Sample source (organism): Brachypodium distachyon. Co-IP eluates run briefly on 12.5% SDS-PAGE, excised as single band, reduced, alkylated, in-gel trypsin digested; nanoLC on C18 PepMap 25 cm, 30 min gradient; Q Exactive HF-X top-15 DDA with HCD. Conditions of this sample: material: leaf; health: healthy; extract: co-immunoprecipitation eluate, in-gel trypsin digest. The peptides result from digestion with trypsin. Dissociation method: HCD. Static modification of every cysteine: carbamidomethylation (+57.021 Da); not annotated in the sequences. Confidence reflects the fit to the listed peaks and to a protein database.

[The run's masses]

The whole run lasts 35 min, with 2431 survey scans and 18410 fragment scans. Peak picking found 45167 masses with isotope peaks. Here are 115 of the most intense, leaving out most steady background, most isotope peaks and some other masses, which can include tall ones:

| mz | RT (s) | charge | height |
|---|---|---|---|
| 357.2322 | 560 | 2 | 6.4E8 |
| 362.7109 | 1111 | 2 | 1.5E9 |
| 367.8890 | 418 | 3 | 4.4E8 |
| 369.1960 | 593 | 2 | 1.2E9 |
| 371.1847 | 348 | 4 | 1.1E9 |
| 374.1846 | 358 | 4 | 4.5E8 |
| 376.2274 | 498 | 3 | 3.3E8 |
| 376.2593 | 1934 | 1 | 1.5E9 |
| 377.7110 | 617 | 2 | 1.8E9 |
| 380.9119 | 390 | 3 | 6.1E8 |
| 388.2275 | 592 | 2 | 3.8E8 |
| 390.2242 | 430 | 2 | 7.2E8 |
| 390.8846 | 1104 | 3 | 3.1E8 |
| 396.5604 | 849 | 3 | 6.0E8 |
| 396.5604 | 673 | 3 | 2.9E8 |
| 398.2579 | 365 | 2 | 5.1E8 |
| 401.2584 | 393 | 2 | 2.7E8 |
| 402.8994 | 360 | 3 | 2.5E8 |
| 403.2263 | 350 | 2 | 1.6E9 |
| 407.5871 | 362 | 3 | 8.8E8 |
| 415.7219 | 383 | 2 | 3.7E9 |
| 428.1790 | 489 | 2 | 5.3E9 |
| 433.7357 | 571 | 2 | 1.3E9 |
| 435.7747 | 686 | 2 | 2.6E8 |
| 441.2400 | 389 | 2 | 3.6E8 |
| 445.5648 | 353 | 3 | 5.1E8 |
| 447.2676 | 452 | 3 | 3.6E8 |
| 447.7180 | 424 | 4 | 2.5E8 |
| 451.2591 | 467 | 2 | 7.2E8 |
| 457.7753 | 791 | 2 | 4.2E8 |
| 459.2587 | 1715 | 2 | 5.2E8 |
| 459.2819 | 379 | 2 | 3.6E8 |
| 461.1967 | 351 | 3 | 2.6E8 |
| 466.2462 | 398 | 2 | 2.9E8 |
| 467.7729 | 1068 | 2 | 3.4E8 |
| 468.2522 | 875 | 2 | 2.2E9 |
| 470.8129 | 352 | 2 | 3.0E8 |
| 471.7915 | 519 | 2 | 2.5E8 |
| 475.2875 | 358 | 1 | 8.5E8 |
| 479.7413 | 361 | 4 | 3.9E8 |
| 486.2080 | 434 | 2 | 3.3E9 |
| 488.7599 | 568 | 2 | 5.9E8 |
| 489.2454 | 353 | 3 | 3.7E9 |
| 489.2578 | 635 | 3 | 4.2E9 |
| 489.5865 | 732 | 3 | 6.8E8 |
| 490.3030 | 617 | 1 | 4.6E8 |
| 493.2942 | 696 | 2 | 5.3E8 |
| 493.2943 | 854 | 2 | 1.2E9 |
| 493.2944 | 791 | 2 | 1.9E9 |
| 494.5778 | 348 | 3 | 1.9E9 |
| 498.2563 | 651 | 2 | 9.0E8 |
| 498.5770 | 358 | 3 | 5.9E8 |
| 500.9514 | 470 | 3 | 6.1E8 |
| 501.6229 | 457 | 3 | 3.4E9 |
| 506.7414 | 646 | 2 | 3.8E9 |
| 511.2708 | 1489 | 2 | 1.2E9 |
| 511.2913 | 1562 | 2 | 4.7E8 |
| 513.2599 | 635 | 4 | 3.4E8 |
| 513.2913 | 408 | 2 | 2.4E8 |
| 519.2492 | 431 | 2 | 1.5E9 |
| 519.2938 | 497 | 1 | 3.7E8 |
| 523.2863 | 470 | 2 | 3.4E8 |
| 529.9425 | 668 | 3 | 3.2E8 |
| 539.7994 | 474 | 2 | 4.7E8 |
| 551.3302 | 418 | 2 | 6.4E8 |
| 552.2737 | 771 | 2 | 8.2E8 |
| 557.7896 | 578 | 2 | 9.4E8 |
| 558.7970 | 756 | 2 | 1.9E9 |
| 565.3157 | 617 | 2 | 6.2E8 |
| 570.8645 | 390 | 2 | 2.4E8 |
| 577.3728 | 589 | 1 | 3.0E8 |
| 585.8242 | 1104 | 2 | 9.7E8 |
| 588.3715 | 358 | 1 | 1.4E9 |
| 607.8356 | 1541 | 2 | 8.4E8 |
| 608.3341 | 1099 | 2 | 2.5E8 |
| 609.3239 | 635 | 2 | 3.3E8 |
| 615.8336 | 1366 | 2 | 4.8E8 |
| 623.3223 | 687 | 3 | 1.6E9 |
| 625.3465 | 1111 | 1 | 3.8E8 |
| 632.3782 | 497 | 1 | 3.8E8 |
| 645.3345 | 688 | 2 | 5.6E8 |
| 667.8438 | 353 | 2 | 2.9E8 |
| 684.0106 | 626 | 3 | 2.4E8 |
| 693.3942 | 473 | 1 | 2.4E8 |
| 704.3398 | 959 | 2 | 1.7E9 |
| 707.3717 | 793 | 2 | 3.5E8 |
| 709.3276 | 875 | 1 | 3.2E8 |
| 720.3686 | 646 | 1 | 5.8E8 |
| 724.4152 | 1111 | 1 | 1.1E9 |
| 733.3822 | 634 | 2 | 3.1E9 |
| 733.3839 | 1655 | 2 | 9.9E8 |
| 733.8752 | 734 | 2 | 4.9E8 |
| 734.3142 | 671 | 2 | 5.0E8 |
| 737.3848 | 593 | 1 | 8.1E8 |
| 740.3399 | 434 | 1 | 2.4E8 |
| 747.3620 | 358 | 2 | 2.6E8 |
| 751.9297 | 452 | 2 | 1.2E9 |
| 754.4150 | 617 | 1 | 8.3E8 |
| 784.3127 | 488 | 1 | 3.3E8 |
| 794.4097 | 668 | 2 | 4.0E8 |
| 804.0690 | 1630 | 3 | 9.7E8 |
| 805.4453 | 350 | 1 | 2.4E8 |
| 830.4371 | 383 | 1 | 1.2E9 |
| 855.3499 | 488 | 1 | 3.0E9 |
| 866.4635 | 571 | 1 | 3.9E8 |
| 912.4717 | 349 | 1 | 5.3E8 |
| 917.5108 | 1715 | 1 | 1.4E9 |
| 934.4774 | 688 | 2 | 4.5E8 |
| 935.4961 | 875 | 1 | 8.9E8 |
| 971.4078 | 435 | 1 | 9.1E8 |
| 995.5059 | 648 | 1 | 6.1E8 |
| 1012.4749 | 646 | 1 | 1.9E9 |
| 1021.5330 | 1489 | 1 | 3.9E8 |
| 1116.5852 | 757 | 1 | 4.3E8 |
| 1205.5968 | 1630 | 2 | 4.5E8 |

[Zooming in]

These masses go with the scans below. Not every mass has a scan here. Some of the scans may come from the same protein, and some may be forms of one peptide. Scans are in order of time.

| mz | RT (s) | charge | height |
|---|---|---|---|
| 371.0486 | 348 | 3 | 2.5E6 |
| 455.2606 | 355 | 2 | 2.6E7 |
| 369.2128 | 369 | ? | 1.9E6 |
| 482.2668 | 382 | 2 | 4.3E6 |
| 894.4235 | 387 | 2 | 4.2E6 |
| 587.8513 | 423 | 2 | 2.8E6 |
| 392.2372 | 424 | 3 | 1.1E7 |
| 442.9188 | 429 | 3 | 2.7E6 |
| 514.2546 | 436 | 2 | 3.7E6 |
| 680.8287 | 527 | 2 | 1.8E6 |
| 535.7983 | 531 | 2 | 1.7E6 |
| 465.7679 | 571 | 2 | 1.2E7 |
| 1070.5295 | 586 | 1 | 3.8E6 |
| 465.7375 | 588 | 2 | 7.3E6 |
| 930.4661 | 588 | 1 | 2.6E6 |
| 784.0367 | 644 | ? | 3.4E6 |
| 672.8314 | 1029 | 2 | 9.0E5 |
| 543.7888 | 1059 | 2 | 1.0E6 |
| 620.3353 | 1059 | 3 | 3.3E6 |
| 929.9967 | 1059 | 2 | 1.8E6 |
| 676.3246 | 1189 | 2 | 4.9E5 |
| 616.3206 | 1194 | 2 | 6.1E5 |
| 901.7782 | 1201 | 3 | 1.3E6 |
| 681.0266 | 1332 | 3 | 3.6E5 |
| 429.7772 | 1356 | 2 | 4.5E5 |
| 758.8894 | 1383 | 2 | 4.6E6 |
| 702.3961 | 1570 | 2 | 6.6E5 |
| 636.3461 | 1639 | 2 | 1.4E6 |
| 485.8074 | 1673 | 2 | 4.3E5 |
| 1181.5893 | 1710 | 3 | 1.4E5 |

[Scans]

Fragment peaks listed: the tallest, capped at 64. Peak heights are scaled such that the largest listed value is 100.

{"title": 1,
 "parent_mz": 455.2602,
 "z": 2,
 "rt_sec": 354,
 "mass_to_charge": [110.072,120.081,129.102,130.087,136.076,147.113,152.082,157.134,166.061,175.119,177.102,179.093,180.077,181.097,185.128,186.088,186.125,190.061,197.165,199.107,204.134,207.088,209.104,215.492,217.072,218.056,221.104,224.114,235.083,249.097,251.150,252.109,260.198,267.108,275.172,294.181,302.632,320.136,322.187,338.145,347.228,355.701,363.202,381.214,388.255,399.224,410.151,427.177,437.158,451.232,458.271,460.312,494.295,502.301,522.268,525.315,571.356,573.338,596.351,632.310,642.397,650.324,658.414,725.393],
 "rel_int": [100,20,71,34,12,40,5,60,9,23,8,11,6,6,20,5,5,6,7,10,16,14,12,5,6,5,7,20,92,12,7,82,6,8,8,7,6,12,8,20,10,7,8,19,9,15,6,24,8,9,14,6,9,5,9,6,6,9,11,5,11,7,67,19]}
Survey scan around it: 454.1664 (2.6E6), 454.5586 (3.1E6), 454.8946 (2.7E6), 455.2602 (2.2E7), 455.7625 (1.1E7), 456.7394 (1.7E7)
Identified fragments: 147.113 y1 +K | 204.134 y2 +G | 275.172 y3 +A | 388.255 y4 +L | 525.315 y5 +H | 596.351 y6 +A | 725.393 y7 +E | 363.202 y7++ | 185.128 b2 +AL | 522.268 b5 +EAH | 129.102 y1-H2O | 130.087 y1-NH3 | 186.125 y2-H2O | 157.134 a2 | 320.136 internal EAH-H2O | 322.187 internal AHL | 338.145 internal EAH | 451.232 internal LEAH | 110.072 imm H
Suggested sequence: ALEAHLAGK
Certainty: 99%
Not ruled out: none

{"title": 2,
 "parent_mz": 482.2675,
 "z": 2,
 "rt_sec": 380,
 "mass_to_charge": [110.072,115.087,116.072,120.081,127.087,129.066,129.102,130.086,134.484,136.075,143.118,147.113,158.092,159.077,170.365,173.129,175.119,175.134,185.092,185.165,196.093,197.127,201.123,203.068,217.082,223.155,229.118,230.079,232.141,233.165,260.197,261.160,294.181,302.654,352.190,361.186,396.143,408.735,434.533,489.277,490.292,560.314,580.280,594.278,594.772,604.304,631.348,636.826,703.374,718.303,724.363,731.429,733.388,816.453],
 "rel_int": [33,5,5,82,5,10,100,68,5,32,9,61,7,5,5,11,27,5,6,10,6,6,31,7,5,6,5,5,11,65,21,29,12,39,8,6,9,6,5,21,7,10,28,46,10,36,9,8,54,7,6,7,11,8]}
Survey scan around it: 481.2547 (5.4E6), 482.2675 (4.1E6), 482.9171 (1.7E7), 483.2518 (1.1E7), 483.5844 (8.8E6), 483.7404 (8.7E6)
Identified fragments: 175.119 y1 +R | 232.141 y2 +G | 361.186 y3 +E | 489.277 y4 +K | 604.304 y5 +D | 302.654 y5++ | 703.374 y6 +V | 352.190 y6++ | 816.453 y7 +L | 408.735 y7++ | 261.160 b2 +FL | 158.092 y1-NH3 | 233.165 a2 | 120.081 imm F
Suggested sequence: FLVDKEGR
Certainty: 99%
Not ruled out: none

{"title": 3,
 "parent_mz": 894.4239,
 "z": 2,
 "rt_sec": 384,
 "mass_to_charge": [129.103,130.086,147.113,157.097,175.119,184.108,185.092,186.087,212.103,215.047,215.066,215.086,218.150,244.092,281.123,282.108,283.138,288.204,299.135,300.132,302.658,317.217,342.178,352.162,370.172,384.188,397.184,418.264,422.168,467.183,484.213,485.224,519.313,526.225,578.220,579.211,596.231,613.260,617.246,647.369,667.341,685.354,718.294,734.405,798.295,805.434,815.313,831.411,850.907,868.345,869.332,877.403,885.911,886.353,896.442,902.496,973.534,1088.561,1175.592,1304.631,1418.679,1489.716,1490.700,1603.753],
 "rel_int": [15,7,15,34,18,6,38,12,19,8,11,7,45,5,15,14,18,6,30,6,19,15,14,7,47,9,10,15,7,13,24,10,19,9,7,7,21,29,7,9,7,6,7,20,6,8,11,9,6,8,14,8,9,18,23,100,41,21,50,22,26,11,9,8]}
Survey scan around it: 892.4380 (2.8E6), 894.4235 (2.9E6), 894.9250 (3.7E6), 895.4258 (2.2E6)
Identified fragments: 147.113 y1 +K | 218.150 y2 +A | 317.217 y3 +V | 418.264 y4 +T | 519.313 y5 +T | 647.369 y6 +Q | 734.405 y7 +S | 805.434 y8 +A | 902.496 y9 +P | 973.534 y10 +A | 1088.561 y11 +D | 1175.592 y12 +S | 1304.631 y13 +E | 1418.679 y14 +N | 1489.716 y15 +A | 1603.753 y16 +N | 850.907 y17++ +P | 185.092 b2 +SP | 299.135 b3 +N | 370.172 b4 +A | 484.213 b5 +N | 613.260 b6 +E | 815.313 b8 +SD | 886.353 b9 +A | 129.103 y1-H2O | 130.086 y1-NH3 | 281.123 b3-H2O | 282.108 b3-NH3 | 352.162 b4-H2O | 467.183 b5-NH3 | 596.231 b6-NH3 | 798.295 b8-NH3 | 868.345 b9-H2O | 869.332 b9-NH3 | 157.097 a2 | 342.178 a4 | 885.911 parent-NH3++ | 184.108 internal PN-CO | 186.087 internal NA | 212.103 internal PN | 244.092 internal NE | 283.138 internal PNA | 300.132 internal NAN | 384.188 internal PASQ | 397.184 internal PNAN | 526.225 internal PNANE
Suggested sequence: SPNANESDAPASQTTVAK
Certainty: 99%
Not ruled out: none

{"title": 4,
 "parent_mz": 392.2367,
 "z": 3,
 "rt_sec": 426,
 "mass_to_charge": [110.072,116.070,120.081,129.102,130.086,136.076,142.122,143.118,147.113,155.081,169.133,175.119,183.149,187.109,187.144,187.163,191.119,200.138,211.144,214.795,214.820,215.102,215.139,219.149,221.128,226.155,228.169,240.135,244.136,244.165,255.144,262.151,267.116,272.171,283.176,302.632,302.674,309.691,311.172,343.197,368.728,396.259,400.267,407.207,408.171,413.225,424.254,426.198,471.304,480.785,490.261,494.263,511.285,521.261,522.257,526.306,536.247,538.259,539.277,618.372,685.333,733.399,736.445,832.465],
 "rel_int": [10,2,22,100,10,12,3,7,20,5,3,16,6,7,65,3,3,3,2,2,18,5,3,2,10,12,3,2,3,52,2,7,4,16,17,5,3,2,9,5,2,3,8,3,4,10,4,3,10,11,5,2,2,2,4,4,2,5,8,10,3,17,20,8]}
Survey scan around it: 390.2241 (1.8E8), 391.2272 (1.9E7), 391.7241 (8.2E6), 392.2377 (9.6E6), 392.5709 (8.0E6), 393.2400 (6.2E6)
Identified fragments: 175.119 y1 +R | 272.171 y2 +P | 400.267 y3 +K | 471.304 y4 +A | 618.372 y5 +F | 309.691 y5++ | 733.399 y6 +D | 832.465 y7 +V | 480.785 y8++ +K | 215.139 b2 +TI | 255.144 y2-NH3 | 187.144 a2 | 343.197 internal KVD | 120.081 imm F
Suggested sequence: TIKVDFAKPR
Certainty: 99%
Not ruled out: none

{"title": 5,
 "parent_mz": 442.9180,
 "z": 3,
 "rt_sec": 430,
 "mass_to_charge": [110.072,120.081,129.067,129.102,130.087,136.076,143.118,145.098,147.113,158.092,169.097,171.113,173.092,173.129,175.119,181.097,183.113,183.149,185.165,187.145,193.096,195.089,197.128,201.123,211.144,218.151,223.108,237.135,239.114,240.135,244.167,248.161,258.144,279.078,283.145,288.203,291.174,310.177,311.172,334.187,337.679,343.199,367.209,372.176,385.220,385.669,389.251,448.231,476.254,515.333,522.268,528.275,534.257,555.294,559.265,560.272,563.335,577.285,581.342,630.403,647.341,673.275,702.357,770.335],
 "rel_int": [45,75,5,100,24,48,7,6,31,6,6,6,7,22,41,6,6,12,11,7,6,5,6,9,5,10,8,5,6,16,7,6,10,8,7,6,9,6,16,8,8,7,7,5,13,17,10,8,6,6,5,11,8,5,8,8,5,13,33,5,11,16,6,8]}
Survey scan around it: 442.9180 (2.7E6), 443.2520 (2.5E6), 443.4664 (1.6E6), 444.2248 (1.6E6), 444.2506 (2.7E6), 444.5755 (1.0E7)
Identified fragments: 147.113 y1 +K | 248.161 y2 +T | 385.220 y3 +H | 581.342 y5 +PV | 291.174 y5++ | 534.257 b4 | 647.341 b5 +I | 129.102 y1-H2O | 130.087 y1-NH3 | 367.209 y3-H2O | 563.335 y5-H2O | 334.187 internal PVH | 372.176 internal EEI | 110.072 imm H | 120.081 imm F
Suggested sequence: FKEEIVPVHTK
Certainty: 99%
Not ruled out: none

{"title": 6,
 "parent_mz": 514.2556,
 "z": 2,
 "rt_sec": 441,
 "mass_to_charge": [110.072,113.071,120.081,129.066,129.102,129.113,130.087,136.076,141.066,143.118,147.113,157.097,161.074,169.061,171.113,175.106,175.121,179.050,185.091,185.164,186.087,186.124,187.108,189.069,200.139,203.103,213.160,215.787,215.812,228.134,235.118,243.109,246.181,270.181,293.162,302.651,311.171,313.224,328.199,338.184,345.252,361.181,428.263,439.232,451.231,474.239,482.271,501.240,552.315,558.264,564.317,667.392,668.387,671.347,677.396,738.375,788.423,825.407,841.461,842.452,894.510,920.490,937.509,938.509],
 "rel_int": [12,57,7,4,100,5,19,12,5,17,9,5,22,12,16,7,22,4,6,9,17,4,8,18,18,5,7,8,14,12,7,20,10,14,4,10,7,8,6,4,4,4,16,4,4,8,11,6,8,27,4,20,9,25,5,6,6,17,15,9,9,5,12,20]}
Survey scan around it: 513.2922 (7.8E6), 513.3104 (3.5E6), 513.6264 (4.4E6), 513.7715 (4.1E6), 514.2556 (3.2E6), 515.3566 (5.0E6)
Identified fragments: 175.121 y1 +R | 338.184 y2 +Y | 439.232 y3 +T | 552.315 y4 +I | 738.375 y6 +AD | 825.407 y7 +S | 203.103 b2 +TT | 361.181 y6-NH3++ | 185.091 b2-H2O | 175.106 a2 | 129.113 imm R | 136.076 imm Y
Suggested sequence: TTSADITYR
Certainty: 90%
Not ruled out: none

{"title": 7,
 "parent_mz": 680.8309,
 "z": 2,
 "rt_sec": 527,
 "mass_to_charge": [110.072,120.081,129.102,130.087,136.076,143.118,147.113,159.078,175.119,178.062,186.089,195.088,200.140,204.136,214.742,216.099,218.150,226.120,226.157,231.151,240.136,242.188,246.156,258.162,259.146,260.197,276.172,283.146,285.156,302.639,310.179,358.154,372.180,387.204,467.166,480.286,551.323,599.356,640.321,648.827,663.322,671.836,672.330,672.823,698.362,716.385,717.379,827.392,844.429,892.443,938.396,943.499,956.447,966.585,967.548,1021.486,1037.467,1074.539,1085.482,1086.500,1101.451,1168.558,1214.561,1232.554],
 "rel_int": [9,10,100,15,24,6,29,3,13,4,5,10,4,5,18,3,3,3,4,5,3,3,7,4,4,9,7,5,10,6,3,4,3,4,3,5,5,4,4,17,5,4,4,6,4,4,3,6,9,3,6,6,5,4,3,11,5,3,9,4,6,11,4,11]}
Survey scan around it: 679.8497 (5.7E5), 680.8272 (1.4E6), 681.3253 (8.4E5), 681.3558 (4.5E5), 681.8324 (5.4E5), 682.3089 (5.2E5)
Identified fragments: 147.113 y1 +K | 260.197 y2 +L | 480.286 y4 +GY | 551.323 y5 +A | 698.362 y6 +M[Oxidation] | 827.392 y7 +E | 956.447 y8 +E | 1085.482 y9 +E | 1232.554 y10 +F | 276.172 b2 +KF | 938.396 b8 | 1101.451 b9 +Y | 1214.561 b10 +L | 129.102 y1-H2O | 130.087 y1-NH3 | 242.188 y2-H2O | 892.443 y8-CH4SO | 1021.486 y9-CH4SO | 1168.558 y10-CH4SO | 258.162 b2-H2O | 259.146 b2-NH3 | 387.204 b3-H2O | 1037.467 b9-CH4SO | 648.827 parent-CH4SO++ | 120.081 imm F | 136.076 imm Y
Suggested sequence: KFEEEM[Oxidation]AGYLK
Certainty: 65%
Not ruled out: KFEEEM[Oxidation]AGYIK (35%)

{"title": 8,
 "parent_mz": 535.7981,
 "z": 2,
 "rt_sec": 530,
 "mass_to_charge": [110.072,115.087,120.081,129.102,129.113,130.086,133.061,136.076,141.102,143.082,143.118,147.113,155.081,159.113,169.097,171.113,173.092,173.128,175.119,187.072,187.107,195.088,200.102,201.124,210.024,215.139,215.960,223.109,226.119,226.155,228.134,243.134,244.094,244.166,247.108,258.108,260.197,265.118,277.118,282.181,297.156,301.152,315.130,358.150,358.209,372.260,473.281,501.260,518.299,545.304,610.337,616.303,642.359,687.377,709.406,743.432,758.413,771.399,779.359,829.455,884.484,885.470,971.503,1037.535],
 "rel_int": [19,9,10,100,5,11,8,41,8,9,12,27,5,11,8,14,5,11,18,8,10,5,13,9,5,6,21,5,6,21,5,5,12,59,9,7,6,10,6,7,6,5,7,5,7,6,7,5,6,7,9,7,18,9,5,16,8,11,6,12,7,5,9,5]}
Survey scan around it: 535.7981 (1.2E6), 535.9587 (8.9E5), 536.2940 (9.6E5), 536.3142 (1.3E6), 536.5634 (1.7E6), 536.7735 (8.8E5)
Identified fragments: 147.113 y1 +K | 244.166 y2 +P | 358.209 y3 +N | 642.359 y6 +GQV | 771.399 y7 +E | 884.484 y8 +L | 187.107 b2 +VS | 129.102 y1-H2O | 130.086 y1-NH3 | 226.155 y2-H2O | 169.097 b2-H2O | 282.181 b3-H2O | 159.113 a2 | 315.130 internal EGQ
Suggested sequence: VSLEGQVNPK
Certainty: 99%
Not ruled out: none

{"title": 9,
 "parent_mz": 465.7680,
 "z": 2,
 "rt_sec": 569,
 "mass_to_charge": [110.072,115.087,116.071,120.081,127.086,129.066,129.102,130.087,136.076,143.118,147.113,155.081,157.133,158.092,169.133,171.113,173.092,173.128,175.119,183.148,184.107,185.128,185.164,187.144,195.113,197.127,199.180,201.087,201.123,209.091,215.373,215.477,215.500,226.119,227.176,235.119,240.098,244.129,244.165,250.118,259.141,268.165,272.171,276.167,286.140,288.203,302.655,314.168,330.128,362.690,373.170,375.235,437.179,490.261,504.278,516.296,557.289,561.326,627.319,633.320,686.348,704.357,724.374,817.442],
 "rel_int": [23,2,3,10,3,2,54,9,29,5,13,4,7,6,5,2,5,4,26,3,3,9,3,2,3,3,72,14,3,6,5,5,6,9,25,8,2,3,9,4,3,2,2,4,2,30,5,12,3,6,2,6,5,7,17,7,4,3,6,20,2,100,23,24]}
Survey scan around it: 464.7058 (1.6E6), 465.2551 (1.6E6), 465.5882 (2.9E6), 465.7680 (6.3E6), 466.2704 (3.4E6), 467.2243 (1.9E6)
Identified fragments: 175.119 y1 +R | 276.167 y2 +T | 375.235 y3 +V | 504.278 y4 +E | 633.320 y5 +E | 704.357 y6 +A | 817.442 y7 +L | 227.176 b2 +IL | 158.092 y1-NH3 | 259.141 y2-NH3 | 244.129 y4-NH3++ | 686.348 y6-H2O | 199.180 a2 | 157.133 internal LA-CO | 173.092 internal AE-CO | 173.128 internal VT-CO | 185.128 internal LA | 201.087 internal AE | 201.123 internal VT | 330.128 internal AEE
Suggested sequence: ILAEEVTR
Certainty: 99%
Not ruled out: none

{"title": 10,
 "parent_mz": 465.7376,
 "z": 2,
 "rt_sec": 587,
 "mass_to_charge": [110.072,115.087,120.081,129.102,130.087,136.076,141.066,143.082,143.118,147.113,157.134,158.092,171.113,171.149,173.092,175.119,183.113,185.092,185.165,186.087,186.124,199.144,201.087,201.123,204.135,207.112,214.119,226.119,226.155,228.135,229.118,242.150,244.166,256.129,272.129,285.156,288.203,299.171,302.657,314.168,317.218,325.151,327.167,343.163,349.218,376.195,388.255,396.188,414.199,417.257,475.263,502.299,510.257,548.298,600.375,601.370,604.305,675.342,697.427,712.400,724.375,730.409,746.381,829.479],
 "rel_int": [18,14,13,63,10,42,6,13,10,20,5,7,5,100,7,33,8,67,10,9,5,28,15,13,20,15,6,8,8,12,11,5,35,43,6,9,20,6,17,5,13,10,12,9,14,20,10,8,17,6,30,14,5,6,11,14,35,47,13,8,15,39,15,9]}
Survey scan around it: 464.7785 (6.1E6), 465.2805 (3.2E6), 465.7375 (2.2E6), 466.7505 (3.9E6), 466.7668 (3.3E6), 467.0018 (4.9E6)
Identified fragments: 175.119 y1 +R | 376.195 y3 +SN | 475.263 y4 +V | 604.305 y5 +E | 302.657 y5++ | 675.342 y6 +A | 746.381 y7 +A | 185.092 b2 +[Acetyl]-AA | 256.129 b3 +A | 327.167 b4 +A | 158.092 y1-NH3 | 228.135 a3 | 299.171 a4 | 214.119 internal AAA | 343.163 internal AAAE
Suggested sequence: [Acetyl]-AAAAEVSNR
Certainty: 99%
Not ruled out: none
Further peaks fit a co-eluting peptide: VVEVNALGK, 2+, precursor 464.78. Ions: 147.113 y1 | 199.144 b2 | 204.135 y2 | 317.218 y3 | 388.255 y4 | 502.299 y5 | 601.370 y6 | 730.409 y7 | 829.479 y8

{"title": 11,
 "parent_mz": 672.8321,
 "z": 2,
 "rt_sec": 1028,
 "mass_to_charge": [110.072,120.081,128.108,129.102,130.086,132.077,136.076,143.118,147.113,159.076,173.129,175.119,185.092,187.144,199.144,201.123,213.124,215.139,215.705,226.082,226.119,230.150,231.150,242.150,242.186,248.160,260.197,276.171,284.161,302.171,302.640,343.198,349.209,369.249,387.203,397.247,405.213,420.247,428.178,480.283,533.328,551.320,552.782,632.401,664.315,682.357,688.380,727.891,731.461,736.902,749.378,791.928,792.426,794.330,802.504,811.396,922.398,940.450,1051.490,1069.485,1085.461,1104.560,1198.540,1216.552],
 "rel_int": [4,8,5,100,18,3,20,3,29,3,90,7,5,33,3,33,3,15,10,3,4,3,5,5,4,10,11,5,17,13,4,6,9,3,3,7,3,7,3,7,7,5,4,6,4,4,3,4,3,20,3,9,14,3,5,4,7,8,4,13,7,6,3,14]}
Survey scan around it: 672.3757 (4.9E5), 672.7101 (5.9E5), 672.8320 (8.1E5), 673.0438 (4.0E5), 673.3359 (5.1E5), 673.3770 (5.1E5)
Identified fragments: 147.113 y1 +K | 260.197 y2 +L | 480.283 y4 +GY | 551.320 y5 +A | 682.357 y6 +M | 811.396 y7 +E | 940.450 y8 +E | 1069.485 y9 +E | 1216.552 y10 +F | 276.171 b2 +KF | 405.213 b3 +E | 794.330 b6 +EEM | 922.398 b8 +AG | 1085.461 b9 +Y | 1198.540 b10 +L | 129.102 y1-H2O | 130.086 y1-NH3 | 242.186 y2-H2O | 387.203 b3-H2O | 664.315 parent-NH3++ | 120.081 imm F | 136.076 imm Y
Suggested sequence: KFEEEMAGYLK
Certainty: 65%
Not ruled out: KFEEEMAGYIK (35%)
Further peaks fit a co-eluting peptide: TVTIQPSAGDDKAVVLATTK, 3+, precursor 672.38. Ions: 201.123 b2 | 248.160 y2 | 302.171 b3 | 349.209 y3 | 420.247 y4 | 533.328 y5 | 632.401 y6 | 802.504 y8

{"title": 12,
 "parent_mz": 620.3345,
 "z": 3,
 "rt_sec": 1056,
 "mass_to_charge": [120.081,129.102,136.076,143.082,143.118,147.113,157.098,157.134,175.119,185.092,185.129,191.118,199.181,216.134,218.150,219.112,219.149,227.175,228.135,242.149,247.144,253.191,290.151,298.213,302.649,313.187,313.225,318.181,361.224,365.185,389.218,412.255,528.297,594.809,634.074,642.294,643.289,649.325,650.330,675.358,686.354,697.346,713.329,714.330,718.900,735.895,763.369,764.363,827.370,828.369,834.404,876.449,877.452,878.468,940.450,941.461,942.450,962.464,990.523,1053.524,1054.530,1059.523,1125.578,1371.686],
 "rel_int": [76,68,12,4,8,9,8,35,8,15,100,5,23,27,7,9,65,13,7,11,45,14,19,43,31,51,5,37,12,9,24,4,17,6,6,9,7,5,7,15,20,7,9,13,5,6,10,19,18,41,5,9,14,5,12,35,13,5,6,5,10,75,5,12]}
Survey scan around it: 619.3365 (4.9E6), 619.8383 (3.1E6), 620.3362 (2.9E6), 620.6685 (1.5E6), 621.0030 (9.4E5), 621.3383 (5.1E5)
Identified fragments: 175.119 y1 +R | 528.297 y5 | 675.358 y6 +F | 962.464 y9 +SAE | 1059.523 y10 +P | 1371.686 y13 +PSK | 686.354 y13++ | 735.895 y14++ +V | 247.144 b2 +VF | 318.181 b3 +A | 389.218 b4 +A | 219.149 a2 | 361.224 a4 | 242.149 internal AAV | 290.151 internal FAA | 313.187 internal PSK | 412.255 internal VPSK | 120.081 imm F
Suggested sequence: VFAAVPSKPSAEFPNAAR
Certainty: 99%
Not ruled out: none

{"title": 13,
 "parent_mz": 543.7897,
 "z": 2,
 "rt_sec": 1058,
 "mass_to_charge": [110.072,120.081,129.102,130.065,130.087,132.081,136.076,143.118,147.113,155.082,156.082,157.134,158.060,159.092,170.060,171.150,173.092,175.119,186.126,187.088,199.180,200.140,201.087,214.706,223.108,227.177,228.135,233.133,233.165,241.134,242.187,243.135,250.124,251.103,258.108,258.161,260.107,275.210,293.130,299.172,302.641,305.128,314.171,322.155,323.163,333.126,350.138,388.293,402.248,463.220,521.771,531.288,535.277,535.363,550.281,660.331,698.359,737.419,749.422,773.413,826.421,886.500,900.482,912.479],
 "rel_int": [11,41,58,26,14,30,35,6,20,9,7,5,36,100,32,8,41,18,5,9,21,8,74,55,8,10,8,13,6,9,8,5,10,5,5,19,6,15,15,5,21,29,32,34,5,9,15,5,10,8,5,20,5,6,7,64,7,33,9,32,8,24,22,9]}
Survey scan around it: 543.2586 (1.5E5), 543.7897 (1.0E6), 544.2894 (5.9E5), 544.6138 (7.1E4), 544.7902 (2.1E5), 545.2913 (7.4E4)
Identified fragments: 175.119 y1 +R | 402.248 y3 +LN | 531.288 y4 +E | 660.331 y5 +E | 773.413 y6 +I | 886.500 y7 +L | 201.087 b2 +AE | 314.171 b3 +L | 322.155 y5-NH3++ | 173.092 a2 | 535.277 parent-NH3++
Suggested sequence: AELIEELNR
Certainty: 85%
Not ruled out: something else (15%)

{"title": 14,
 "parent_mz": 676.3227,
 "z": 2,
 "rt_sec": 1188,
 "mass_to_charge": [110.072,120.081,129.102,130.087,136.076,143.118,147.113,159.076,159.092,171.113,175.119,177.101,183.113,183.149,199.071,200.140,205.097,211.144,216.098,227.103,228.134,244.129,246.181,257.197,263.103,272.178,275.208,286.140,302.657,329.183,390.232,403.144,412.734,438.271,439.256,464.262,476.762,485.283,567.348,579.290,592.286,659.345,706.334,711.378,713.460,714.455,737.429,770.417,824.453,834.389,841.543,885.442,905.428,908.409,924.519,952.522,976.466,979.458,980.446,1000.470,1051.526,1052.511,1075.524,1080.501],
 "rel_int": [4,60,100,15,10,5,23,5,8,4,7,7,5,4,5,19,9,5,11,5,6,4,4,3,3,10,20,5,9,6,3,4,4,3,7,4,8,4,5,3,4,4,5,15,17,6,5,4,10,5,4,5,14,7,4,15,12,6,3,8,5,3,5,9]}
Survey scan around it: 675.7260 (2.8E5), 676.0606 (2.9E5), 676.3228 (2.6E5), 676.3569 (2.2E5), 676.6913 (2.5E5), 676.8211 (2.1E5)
Identified fragments: 147.113 y1 +K | 275.208 y2 +K | 438.271 y3 +Y | 770.417 y6 +AFN | 885.442 y7 +D | 1000.470 y8 +D | 205.097 b2 +FG | 129.102 y1-H2O | 130.087 y1-NH3 | 257.197 y2-H2O | 177.101 a2 | 120.081 imm F | 136.076 imm Y
Suggested sequence: FGFDDAFNYKK
Certainty: 99%
Not ruled out: none
Further peaks fit a co-eluting peptide: SQLRPEIQVAAQNCWVK, 3+, precursor 676.36. Ions: 216.098 b2 | 246.181 y2 | 329.183 b3 | 485.283 b4 | 706.334 y5 | 711.378 b6 | 834.389 y6 | 905.428 y7 | 952.522 b8 | 976.466 y8

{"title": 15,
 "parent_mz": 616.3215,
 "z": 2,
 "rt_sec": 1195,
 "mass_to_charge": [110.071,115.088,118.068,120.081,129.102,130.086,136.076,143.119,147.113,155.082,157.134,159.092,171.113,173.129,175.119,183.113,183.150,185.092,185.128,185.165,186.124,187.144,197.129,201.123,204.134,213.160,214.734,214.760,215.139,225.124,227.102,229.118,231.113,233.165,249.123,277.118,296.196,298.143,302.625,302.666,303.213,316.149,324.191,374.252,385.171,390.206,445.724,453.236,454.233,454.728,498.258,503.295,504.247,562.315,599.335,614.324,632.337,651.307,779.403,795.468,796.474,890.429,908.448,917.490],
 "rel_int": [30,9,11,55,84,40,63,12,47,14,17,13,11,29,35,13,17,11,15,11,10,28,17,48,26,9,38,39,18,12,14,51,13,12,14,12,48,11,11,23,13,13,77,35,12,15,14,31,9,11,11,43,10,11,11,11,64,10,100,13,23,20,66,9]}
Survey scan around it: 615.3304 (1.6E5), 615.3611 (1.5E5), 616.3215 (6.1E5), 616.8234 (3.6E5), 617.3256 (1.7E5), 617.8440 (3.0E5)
Identified fragments: 147.113 y1 +K | 303.213 y2 +R | 374.252 y3 +A | 503.295 y4 +E | 632.337 y5 +E | 779.403 y6 +F | 390.206 y6++ | 908.448 y7 +E | 454.728 y7++ | 225.124 b2 +[Gln->pyro-Glu]-QL | 324.191 b3 +V | 453.236 b4 +E | 129.102 y1-H2O | 130.086 y1-NH3 | 614.324 y5-H2O | 890.429 y7-H2O | 445.724 y7-H2O++ | 197.129 a2 | 296.196 a3 | 185.165 internal LV-CO | 201.123 internal VE-CO | 213.160 internal LV | 229.118 internal VE | 249.123 internal EF-CO | 277.118 internal EF | 120.081 imm F
Suggested sequence: [Gln->pyro-Glu]-QLVEFEEARK
Certainty: 99%
Not ruled out: none

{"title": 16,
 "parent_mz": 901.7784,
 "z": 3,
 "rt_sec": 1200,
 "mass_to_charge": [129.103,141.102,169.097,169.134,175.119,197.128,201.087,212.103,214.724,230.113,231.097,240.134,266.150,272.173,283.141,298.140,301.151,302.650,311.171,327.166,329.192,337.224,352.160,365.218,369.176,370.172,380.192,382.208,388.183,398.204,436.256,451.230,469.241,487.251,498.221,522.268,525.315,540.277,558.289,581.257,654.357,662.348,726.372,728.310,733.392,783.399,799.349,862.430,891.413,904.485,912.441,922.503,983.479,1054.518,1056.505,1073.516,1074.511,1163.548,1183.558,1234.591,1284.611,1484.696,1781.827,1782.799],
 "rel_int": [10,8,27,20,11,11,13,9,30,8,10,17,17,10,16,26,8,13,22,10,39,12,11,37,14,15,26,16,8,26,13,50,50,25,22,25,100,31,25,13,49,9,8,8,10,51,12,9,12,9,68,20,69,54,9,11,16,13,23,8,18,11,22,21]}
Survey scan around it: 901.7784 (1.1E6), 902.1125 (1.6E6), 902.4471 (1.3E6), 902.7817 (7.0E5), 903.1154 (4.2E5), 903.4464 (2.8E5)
Identified fragments: 175.119 y1 +R | 272.173 y2 +P | 329.192 y3 +G | 525.315 y5 +PV | 654.357 y6 +E | 783.399 y7 +E | 912.441 y8 +E | 983.479 y9 +A | 1054.518 y10 +A | 1183.558 y11 +E | 1284.611 y12 +T | 1484.696 y14 +AE | 1781.827 y17 +PAE | 891.413 y17++ | 1073.516 y21++ | 230.113 b3 +AAS | 301.151 b4 +A | 388.183 b5 +S | 487.251 b6 +V | 558.289 b7 +A | 726.372 b9 +PA | 922.503 b11 +PV | 212.103 b3-H2O | 283.141 b4-H2O | 370.172 b5-H2O | 469.241 b6-H2O | 540.277 b7-H2O | 904.485 b11-H2O | 141.102 internal AP-CO | 169.097 internal AP | 169.134 internal PV-CO | 197.128 internal PV | 201.087 internal AE | 231.097 internal ET | 240.134 internal APA | 266.150 internal PAP | 298.140 internal PAE | 365.218 internal PAPV | 369.176 internal PAEA | 498.221 internal PAEAE
Suggested sequence: AASASVAPAPVPAEAETEAAEEEPVGPR
Certainty: 99%
Not ruled out: none

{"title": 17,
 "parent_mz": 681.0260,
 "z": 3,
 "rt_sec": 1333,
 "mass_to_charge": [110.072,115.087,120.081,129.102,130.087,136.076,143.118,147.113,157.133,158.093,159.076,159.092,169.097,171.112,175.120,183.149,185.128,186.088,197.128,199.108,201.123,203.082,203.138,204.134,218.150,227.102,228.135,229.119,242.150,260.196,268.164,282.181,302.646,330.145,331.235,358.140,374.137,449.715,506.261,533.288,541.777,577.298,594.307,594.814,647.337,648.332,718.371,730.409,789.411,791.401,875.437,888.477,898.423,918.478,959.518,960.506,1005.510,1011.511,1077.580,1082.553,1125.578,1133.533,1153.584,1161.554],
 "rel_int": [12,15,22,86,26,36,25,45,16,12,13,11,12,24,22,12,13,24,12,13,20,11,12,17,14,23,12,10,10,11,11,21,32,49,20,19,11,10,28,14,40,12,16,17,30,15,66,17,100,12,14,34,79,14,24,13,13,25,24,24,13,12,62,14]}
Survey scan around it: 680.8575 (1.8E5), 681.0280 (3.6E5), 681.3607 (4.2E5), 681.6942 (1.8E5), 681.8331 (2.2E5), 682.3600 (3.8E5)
Identified fragments: 147.113 y1 +K | 260.196 y2 +I | 331.235 y3 +A | 533.288 y5 +SD | 647.337 y6 +N | 718.371 y7 +A | 789.411 y8 +A | 888.477 y9 +V | 959.518 y10 +A | 159.076 b2 +SA | 898.423 b8 | 449.715 b8++ | 1011.511 b9 +L | 506.261 b9++ | 1082.553 b10 +A | 541.777 b10++ | 1153.584 b11 +A | 577.298 b11++ | 129.102 y1-H2O | 130.087 y1-NH3 | 143.118 internal AV-CO | 157.133 internal LA-CO | 158.093 internal AN-CO | 171.112 internal AV | 185.128 internal LA | 186.088 internal AN | 199.108 internal PE-CO | 201.123 internal LD-CO | 227.102 internal PE | 229.119 internal LD | 242.150 internal AAV
Suggested sequence: SAERPELDLAAVAANSDAIK
Certainty: 99%
Not ruled out: none

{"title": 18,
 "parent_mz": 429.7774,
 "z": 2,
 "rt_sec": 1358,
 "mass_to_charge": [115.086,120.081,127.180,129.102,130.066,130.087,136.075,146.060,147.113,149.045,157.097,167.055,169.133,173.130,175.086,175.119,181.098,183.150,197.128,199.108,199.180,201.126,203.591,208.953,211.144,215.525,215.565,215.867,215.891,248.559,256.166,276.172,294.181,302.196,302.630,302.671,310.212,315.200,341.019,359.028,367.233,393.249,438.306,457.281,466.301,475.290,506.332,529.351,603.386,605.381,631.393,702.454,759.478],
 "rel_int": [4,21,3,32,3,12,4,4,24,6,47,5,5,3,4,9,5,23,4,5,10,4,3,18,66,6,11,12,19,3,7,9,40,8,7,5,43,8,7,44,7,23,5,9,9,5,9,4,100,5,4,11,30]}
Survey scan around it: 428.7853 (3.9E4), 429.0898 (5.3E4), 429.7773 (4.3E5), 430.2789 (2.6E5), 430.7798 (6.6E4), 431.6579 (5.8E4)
Identified fragments: 147.113 y1 +K | 294.181 y2 +F | 393.249 y3 +V | 506.332 y4 +L | 603.386 y5 +P | 302.196 y5++ | 702.454 y6 +V | 759.478 y7 +G | 157.097 b2 +VG | 256.166 b3 +V | 466.301 b5 +PL | 130.087 y1-NH3 | 276.172 y2-H2O | 129.102 a2 | 438.306 a5 | 169.133 internal VP-CO | 183.150 internal PL-CO | 197.128 internal VP | 211.144 internal PL | 310.212 internal VPL | 367.233 internal GVPL | 457.281 internal PLVF | 120.081 imm F
Suggested sequence: VGVPLVFK
Certainty: 99%
Not ruled out: none

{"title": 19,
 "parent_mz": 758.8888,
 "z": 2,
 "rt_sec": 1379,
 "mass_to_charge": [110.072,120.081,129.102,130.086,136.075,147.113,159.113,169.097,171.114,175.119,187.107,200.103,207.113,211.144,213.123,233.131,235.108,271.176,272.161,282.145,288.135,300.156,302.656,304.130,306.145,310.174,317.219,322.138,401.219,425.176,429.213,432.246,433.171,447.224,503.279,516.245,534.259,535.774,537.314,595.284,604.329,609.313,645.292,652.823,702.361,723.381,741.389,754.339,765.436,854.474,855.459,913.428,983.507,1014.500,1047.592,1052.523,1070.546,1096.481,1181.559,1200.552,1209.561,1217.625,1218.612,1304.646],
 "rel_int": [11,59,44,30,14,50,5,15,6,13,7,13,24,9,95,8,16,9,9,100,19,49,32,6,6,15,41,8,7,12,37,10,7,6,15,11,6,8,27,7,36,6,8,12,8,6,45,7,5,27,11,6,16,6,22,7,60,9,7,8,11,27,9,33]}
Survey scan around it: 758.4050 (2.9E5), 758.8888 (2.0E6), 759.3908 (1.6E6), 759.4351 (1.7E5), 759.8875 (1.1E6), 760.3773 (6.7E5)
Identified fragments: 147.113 y1 +K | 317.219 y3 +GL | 432.246 y4 +D | 503.279 y5 +A | 604.329 y6 +T | 741.389 y7 +H | 854.474 y8 +L | 983.507 y9 +E | 1070.546 y10 +S | 535.774 y10++ | 1217.625 y11 +F | 609.313 y11++ | 1304.646 y12 +S | 652.823 y12++ | 702.361 y13++ +V | 213.123 b2 +[Acetyl]-AV | 300.156 b3 +S | 447.224 b4 +F | 534.259 b5 +S | 1200.552 b11 | 129.102 y1-H2O | 130.086 y1-NH3 | 723.381 y7-H2O | 282.145 b3-H2O | 429.213 b4-H2O | 516.245 b5-H2O | 645.292 b6-H2O | 272.161 a3 | 159.113 internal VS-CO | 169.097 internal VS-H2O | 171.114 internal GL | 187.107 internal VS | 207.113 internal SF-CO | 235.108 internal SF | 304.130 internal SFS-H2O | 322.138 internal SFS | 425.176 internal HTAD | 110.072 imm H | 120.081 imm F
Suggested sequence: [Acetyl]-AVSFSELHTADGLK
Certainty: 99%
Not ruled out: none

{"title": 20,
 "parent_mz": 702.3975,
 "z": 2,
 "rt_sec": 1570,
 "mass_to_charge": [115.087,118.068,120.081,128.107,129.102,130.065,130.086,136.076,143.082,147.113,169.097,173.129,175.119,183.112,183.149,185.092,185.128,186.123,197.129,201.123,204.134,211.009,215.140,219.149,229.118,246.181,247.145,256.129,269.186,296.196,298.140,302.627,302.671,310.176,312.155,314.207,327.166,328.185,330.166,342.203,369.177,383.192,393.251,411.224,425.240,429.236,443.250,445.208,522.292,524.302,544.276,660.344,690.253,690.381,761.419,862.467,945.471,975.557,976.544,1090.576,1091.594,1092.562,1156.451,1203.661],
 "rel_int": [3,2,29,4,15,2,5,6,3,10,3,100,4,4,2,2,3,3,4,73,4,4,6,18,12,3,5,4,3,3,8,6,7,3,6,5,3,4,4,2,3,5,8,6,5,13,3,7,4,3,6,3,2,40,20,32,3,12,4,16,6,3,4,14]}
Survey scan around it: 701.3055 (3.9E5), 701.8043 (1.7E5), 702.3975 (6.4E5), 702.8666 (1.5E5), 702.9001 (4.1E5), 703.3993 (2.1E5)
Identified fragments: 147.113 y1 +K | 246.181 y2 +V | 393.251 y3 +F | 522.292 y4 +E | 690.381 y6 +PA | 761.419 y7 +A | 862.467 y8 +T | 975.557 y9 +L | 1090.576 y10 +D | 1203.661 y11 +L | 201.123 b2 +TV | 314.207 b3 +L | 429.236 b4 +D | 129.102 y1-H2O | 130.086 y1-NH3 | 183.112 b2-H2O | 296.196 b3-H2O | 411.224 b4-H2O | 524.302 b5-H2O | 173.129 a2 | 169.097 internal AP | 197.129 internal LT-H2O | 215.140 internal LT | 219.149 internal FV-CO | 229.118 internal LD | 247.145 internal FV | 298.140 internal PAE | 312.155 internal DLT-H2O | 328.185 internal VLD | 330.166 internal DLT | 342.203 internal LDL | 369.177 internal APAE | 443.250 internal LDLT | 445.208 internal PAEF | 544.276 internal PAEFV | 120.081 imm F
Suggested sequence: TVLDLTAPAEFVK
Certainty: 99%
Not ruled out: none

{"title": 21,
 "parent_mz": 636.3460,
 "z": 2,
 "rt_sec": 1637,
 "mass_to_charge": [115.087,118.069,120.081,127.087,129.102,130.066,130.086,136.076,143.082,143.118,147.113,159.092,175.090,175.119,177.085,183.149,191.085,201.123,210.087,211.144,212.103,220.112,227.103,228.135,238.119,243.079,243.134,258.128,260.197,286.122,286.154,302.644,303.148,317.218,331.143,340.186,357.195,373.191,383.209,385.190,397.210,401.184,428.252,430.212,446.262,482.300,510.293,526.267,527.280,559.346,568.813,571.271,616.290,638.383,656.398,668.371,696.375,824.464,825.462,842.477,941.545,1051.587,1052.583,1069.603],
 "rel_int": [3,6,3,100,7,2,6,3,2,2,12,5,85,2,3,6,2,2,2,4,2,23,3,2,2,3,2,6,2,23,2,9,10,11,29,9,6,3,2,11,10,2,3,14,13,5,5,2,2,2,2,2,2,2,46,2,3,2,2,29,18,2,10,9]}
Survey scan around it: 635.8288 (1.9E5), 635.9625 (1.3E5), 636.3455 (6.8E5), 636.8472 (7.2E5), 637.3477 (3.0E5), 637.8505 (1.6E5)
Identified fragments: 147.113 y1 +K | 260.197 y2 +L | 317.218 y3 +G | 446.262 y4 +E | 842.477 y8 | 373.191 b3 +S[Dehydrated]FR | 430.212 b4 +G | 527.280 b5 +P | 129.102 y1-H2O | 130.086 y1-NH3 | 428.252 y4-H2O | 824.464 y8-H2O | 340.186 b7-H2O++ | 120.081 imm F | 825.462 y8-H2O isotope
Suggested sequence: S[Dehydrated]FRGPGLEEGLK
Certainty: 80%
Not ruled out: SFRGPGLE[Dehydrated]EGLK (5%); something else (15%)

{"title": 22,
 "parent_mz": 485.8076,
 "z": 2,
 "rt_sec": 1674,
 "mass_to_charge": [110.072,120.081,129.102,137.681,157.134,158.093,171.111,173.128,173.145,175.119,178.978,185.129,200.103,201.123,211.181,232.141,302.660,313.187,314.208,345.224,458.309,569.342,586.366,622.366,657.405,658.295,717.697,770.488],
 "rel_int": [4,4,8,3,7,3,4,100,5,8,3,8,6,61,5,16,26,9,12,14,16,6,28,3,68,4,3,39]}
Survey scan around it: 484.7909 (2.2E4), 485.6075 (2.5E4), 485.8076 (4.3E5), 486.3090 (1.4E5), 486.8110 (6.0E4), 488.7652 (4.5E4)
Identified fragments: 175.119 y1 +R | 232.141 y2 +G | 345.224 y3 +L | 458.309 y4 +I | 586.366 y5 +Q | 657.405 y6 +A | 770.488 y7 +I | 201.123 b2 +SL | 314.208 b3 +I | 158.093 y1-NH3 | 569.342 y5-NH3 | 173.128 a2 | 157.134 internal IA-CO | 171.111 internal LG | 185.129 internal IA | 200.103 internal AQ | 313.187 internal IAQ
Suggested sequence: SLIAQILGR
Certainty: 99%
Not ruled out: none

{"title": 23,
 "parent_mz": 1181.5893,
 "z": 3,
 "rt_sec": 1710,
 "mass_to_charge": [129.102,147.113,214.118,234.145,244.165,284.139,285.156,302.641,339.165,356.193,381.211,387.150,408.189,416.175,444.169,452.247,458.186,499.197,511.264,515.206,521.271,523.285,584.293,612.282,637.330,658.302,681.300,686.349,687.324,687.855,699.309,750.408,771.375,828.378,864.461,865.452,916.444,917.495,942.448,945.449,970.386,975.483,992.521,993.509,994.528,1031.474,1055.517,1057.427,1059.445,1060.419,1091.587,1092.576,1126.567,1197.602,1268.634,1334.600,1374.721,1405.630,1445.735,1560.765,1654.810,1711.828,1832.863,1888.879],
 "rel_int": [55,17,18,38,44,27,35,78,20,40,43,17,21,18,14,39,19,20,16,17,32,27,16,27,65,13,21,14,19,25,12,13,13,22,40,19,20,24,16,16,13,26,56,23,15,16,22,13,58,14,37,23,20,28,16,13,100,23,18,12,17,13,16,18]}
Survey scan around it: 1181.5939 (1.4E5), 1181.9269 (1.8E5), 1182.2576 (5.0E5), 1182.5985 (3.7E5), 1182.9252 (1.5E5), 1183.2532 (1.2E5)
Identified fragments: 147.113 y1 +K | 234.145 y2 +S | 381.211 y3 +F | 452.247 y4 +A | 523.285 y5 +A | 637.330 y6 +N | 750.408 y7 +I | 864.461 y8 +N | 992.521 y9 +Q | 1091.587 y10 +V | 1374.721 y12 +PW | 687.855 y12++ | 1445.735 y13 +A | 1560.765 y14 +D | 916.444 y17++ +PSS | 1888.879 y18 +G | 285.156 b3 +VGQ | 356.193 b4 +A | 584.293 b6 +ID | 942.448 b9 +KDD | 1055.517 b10 +L | 1126.567 b11 +A | 1197.602 b12 +A | 1268.634 b13 +A | 771.375 b16++ +GDT | 1654.810 b17 +L | 1711.828 b18 +G | 975.483 y9-NH3 | 339.165 b4-NH3 | 129.102 a2 | 214.118 internal AAA | 284.139 internal PW | 387.150 internal PSSD | 458.186 internal PSSDA | 511.264 internal PWVQ
Suggested sequence: VGQAIDKDDLAAAGDTLGPSSDAPWVQNINAAFSK
Certainty: 99%
Not ruled out: none

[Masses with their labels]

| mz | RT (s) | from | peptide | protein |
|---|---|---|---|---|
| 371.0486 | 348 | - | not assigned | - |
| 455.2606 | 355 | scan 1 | ALEAHLAGK | Translation elongation factor EF1B beta/delta subunit guanine nucleotide exchange domain-containing protein (I1GRG5) |
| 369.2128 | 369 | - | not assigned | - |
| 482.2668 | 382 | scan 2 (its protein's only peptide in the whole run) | FLVDKEGR | Glutathione peroxidase (I1J0G2) (rests on one peptide) |
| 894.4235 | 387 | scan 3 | SPNANESDAPASQTTVAK | alpha-glucan, water dikinase (I1GYJ5) |
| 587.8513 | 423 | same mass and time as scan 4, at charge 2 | TIKVDFAKPR | RRM domain-containing protein (A0A0Q3FGE0) |
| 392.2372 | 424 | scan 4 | TIKVDFAKPR | RRM domain-containing protein (A0A0Q3FGE0) |
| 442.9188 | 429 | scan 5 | FKEEIVPVHTK | acetyl-CoA C-acyltransferase (I1I4F7) |
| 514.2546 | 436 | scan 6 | TTSADITYR | alpha-glucan, water dikinase (I1GYJ5) |
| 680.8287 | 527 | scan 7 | KFEEEM[Oxidation]AGYLK (I or L uncertain) | Enoyl reductase (ER) domain-containing protein (I1ITI4) |
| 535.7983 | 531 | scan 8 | VSLEGQVNPK | acetyl-CoA C-acyltransferase (I1I4F7) |
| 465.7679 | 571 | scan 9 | ILAEEVTR | Tyrosine--tRNA ligase (I1I4L8) |
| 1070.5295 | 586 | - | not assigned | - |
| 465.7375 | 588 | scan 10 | [Acetyl]-AAAAEVSNR | Enoyl reductase (ER) domain-containing protein (I1ITI4) |
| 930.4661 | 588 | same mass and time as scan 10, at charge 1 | [Acetyl]-AAAAEVSNR | Enoyl reductase (ER) domain-containing protein (I1ITI4) |
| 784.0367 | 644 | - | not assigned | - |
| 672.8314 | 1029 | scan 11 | KFEEEMAGYLK (I or L uncertain) | Enoyl reductase (ER) domain-containing protein (I1ITI4) |
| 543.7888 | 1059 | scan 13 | AELIEELNR | alpha-glucan, water dikinase (I1GYJ5) |
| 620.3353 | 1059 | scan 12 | VFAAVPSKPSAEFPNAAR | Translation elongation factor EF1B beta/delta subunit guanine nucleotide exchange domain-containing protein (I1GRG5) |
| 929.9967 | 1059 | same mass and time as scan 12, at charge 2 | VFAAVPSKPSAEFPNAAR | Translation elongation factor EF1B beta/delta subunit guanine nucleotide exchange domain-containing protein (I1GRG5) |
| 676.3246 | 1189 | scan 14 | FGFDDAFNYKK | Enoyl reductase (ER) domain-containing protein (I1ITI4) |
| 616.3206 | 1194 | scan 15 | [Gln->pyro-Glu]-QLVEFEEARK | alpha-glucan, water dikinase (I1GYJ5) |
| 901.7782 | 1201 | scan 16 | AASASVAPAPVPAEAETEAAEEEPVGPR | RRM domain-containing protein (A0A0Q3FGE0) |
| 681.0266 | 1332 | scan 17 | SAERPELDLAAVAANSDAIK | Tyrosine--tRNA ligase (I1I4L8) |
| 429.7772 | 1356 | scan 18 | VGVPLVFK | 3-deoxy-8-phosphooctulonate synthase (I1ITK2) |
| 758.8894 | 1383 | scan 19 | [Acetyl]-AVSFSELHTADGLK | Translation elongation factor EF1B beta/delta subunit guanine nucleotide exchange domain-containing protein (I1GRG5) |
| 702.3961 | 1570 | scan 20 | TVLDLTAPAEFVK | alpha-glucan, water dikinase (I1GYJ5) |
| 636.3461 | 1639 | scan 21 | S[Dehydrated]FRGPGLEEGLK (site uncertain) | 3-deoxy-8-phosphooctulonate synthase (I1ITK2) |
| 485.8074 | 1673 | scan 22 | SLIAQILGR | Tyrosine--tRNA ligase (I1I4L8) |
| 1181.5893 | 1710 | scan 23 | VGQAIDKDDLAAAGDTLGPSSDAPWVQNINAAFSK | Maintenance of Photosystem II under High light 2 C-terminal domain-containing protein (I1GWT8) |

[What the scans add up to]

- Scans 1, 12 and 19: 3 peptides of Translation elongation factor EF1B beta/delta subunit guanine nucleotide exchange domain-containing protein (LOC100821681, I1GRG5). These scans cover residues 2-24 and 39-56 of its 219 residues.
- Scans 3, 6, 13, 15 and 20: 5 peptides of alpha-glucan, water dikinase (LOC100827121, I1GYJ5). These scans cover residues 243-251, 265-282, 309-318, 1093-1101 and 1216-1228 of its 1455 residues.
- Scans 4 and 16: 2 peptides of RRM domain-containing protein (LOC100839716, A0A0Q3FGE0). These scans cover residues 58-85 and 155-164 of its 283 residues.
- Scans 5 and 8: 2 peptides of acetyl-CoA C-acyltransferase (LOC100824103, I1I4F7). These scans cover residues 164-173 and 225-235 of its 453 residues.
- Scans 7, 10, 11 and 14: 3 peptides of Enoyl reductase (ER) domain-containing protein (LOC100827217, I1ITI4). These scans cover residues 2-10, 200-210 and 295-305 of its 345 residues.
- Scans 9, 17 and 22: 3 peptides of Tyrosine--tRNA ligase (LOC100835648, I1I4L8). These scans cover residues 136-164 and 387-394 of its 512 residues.
- Scans 18 and 21: 2 peptides of 3-deoxy-8-phosphooctulonate synthase (LOC100832198, I1ITK2). These scans cover residues 47-54 and 67-78 of its 291 residues.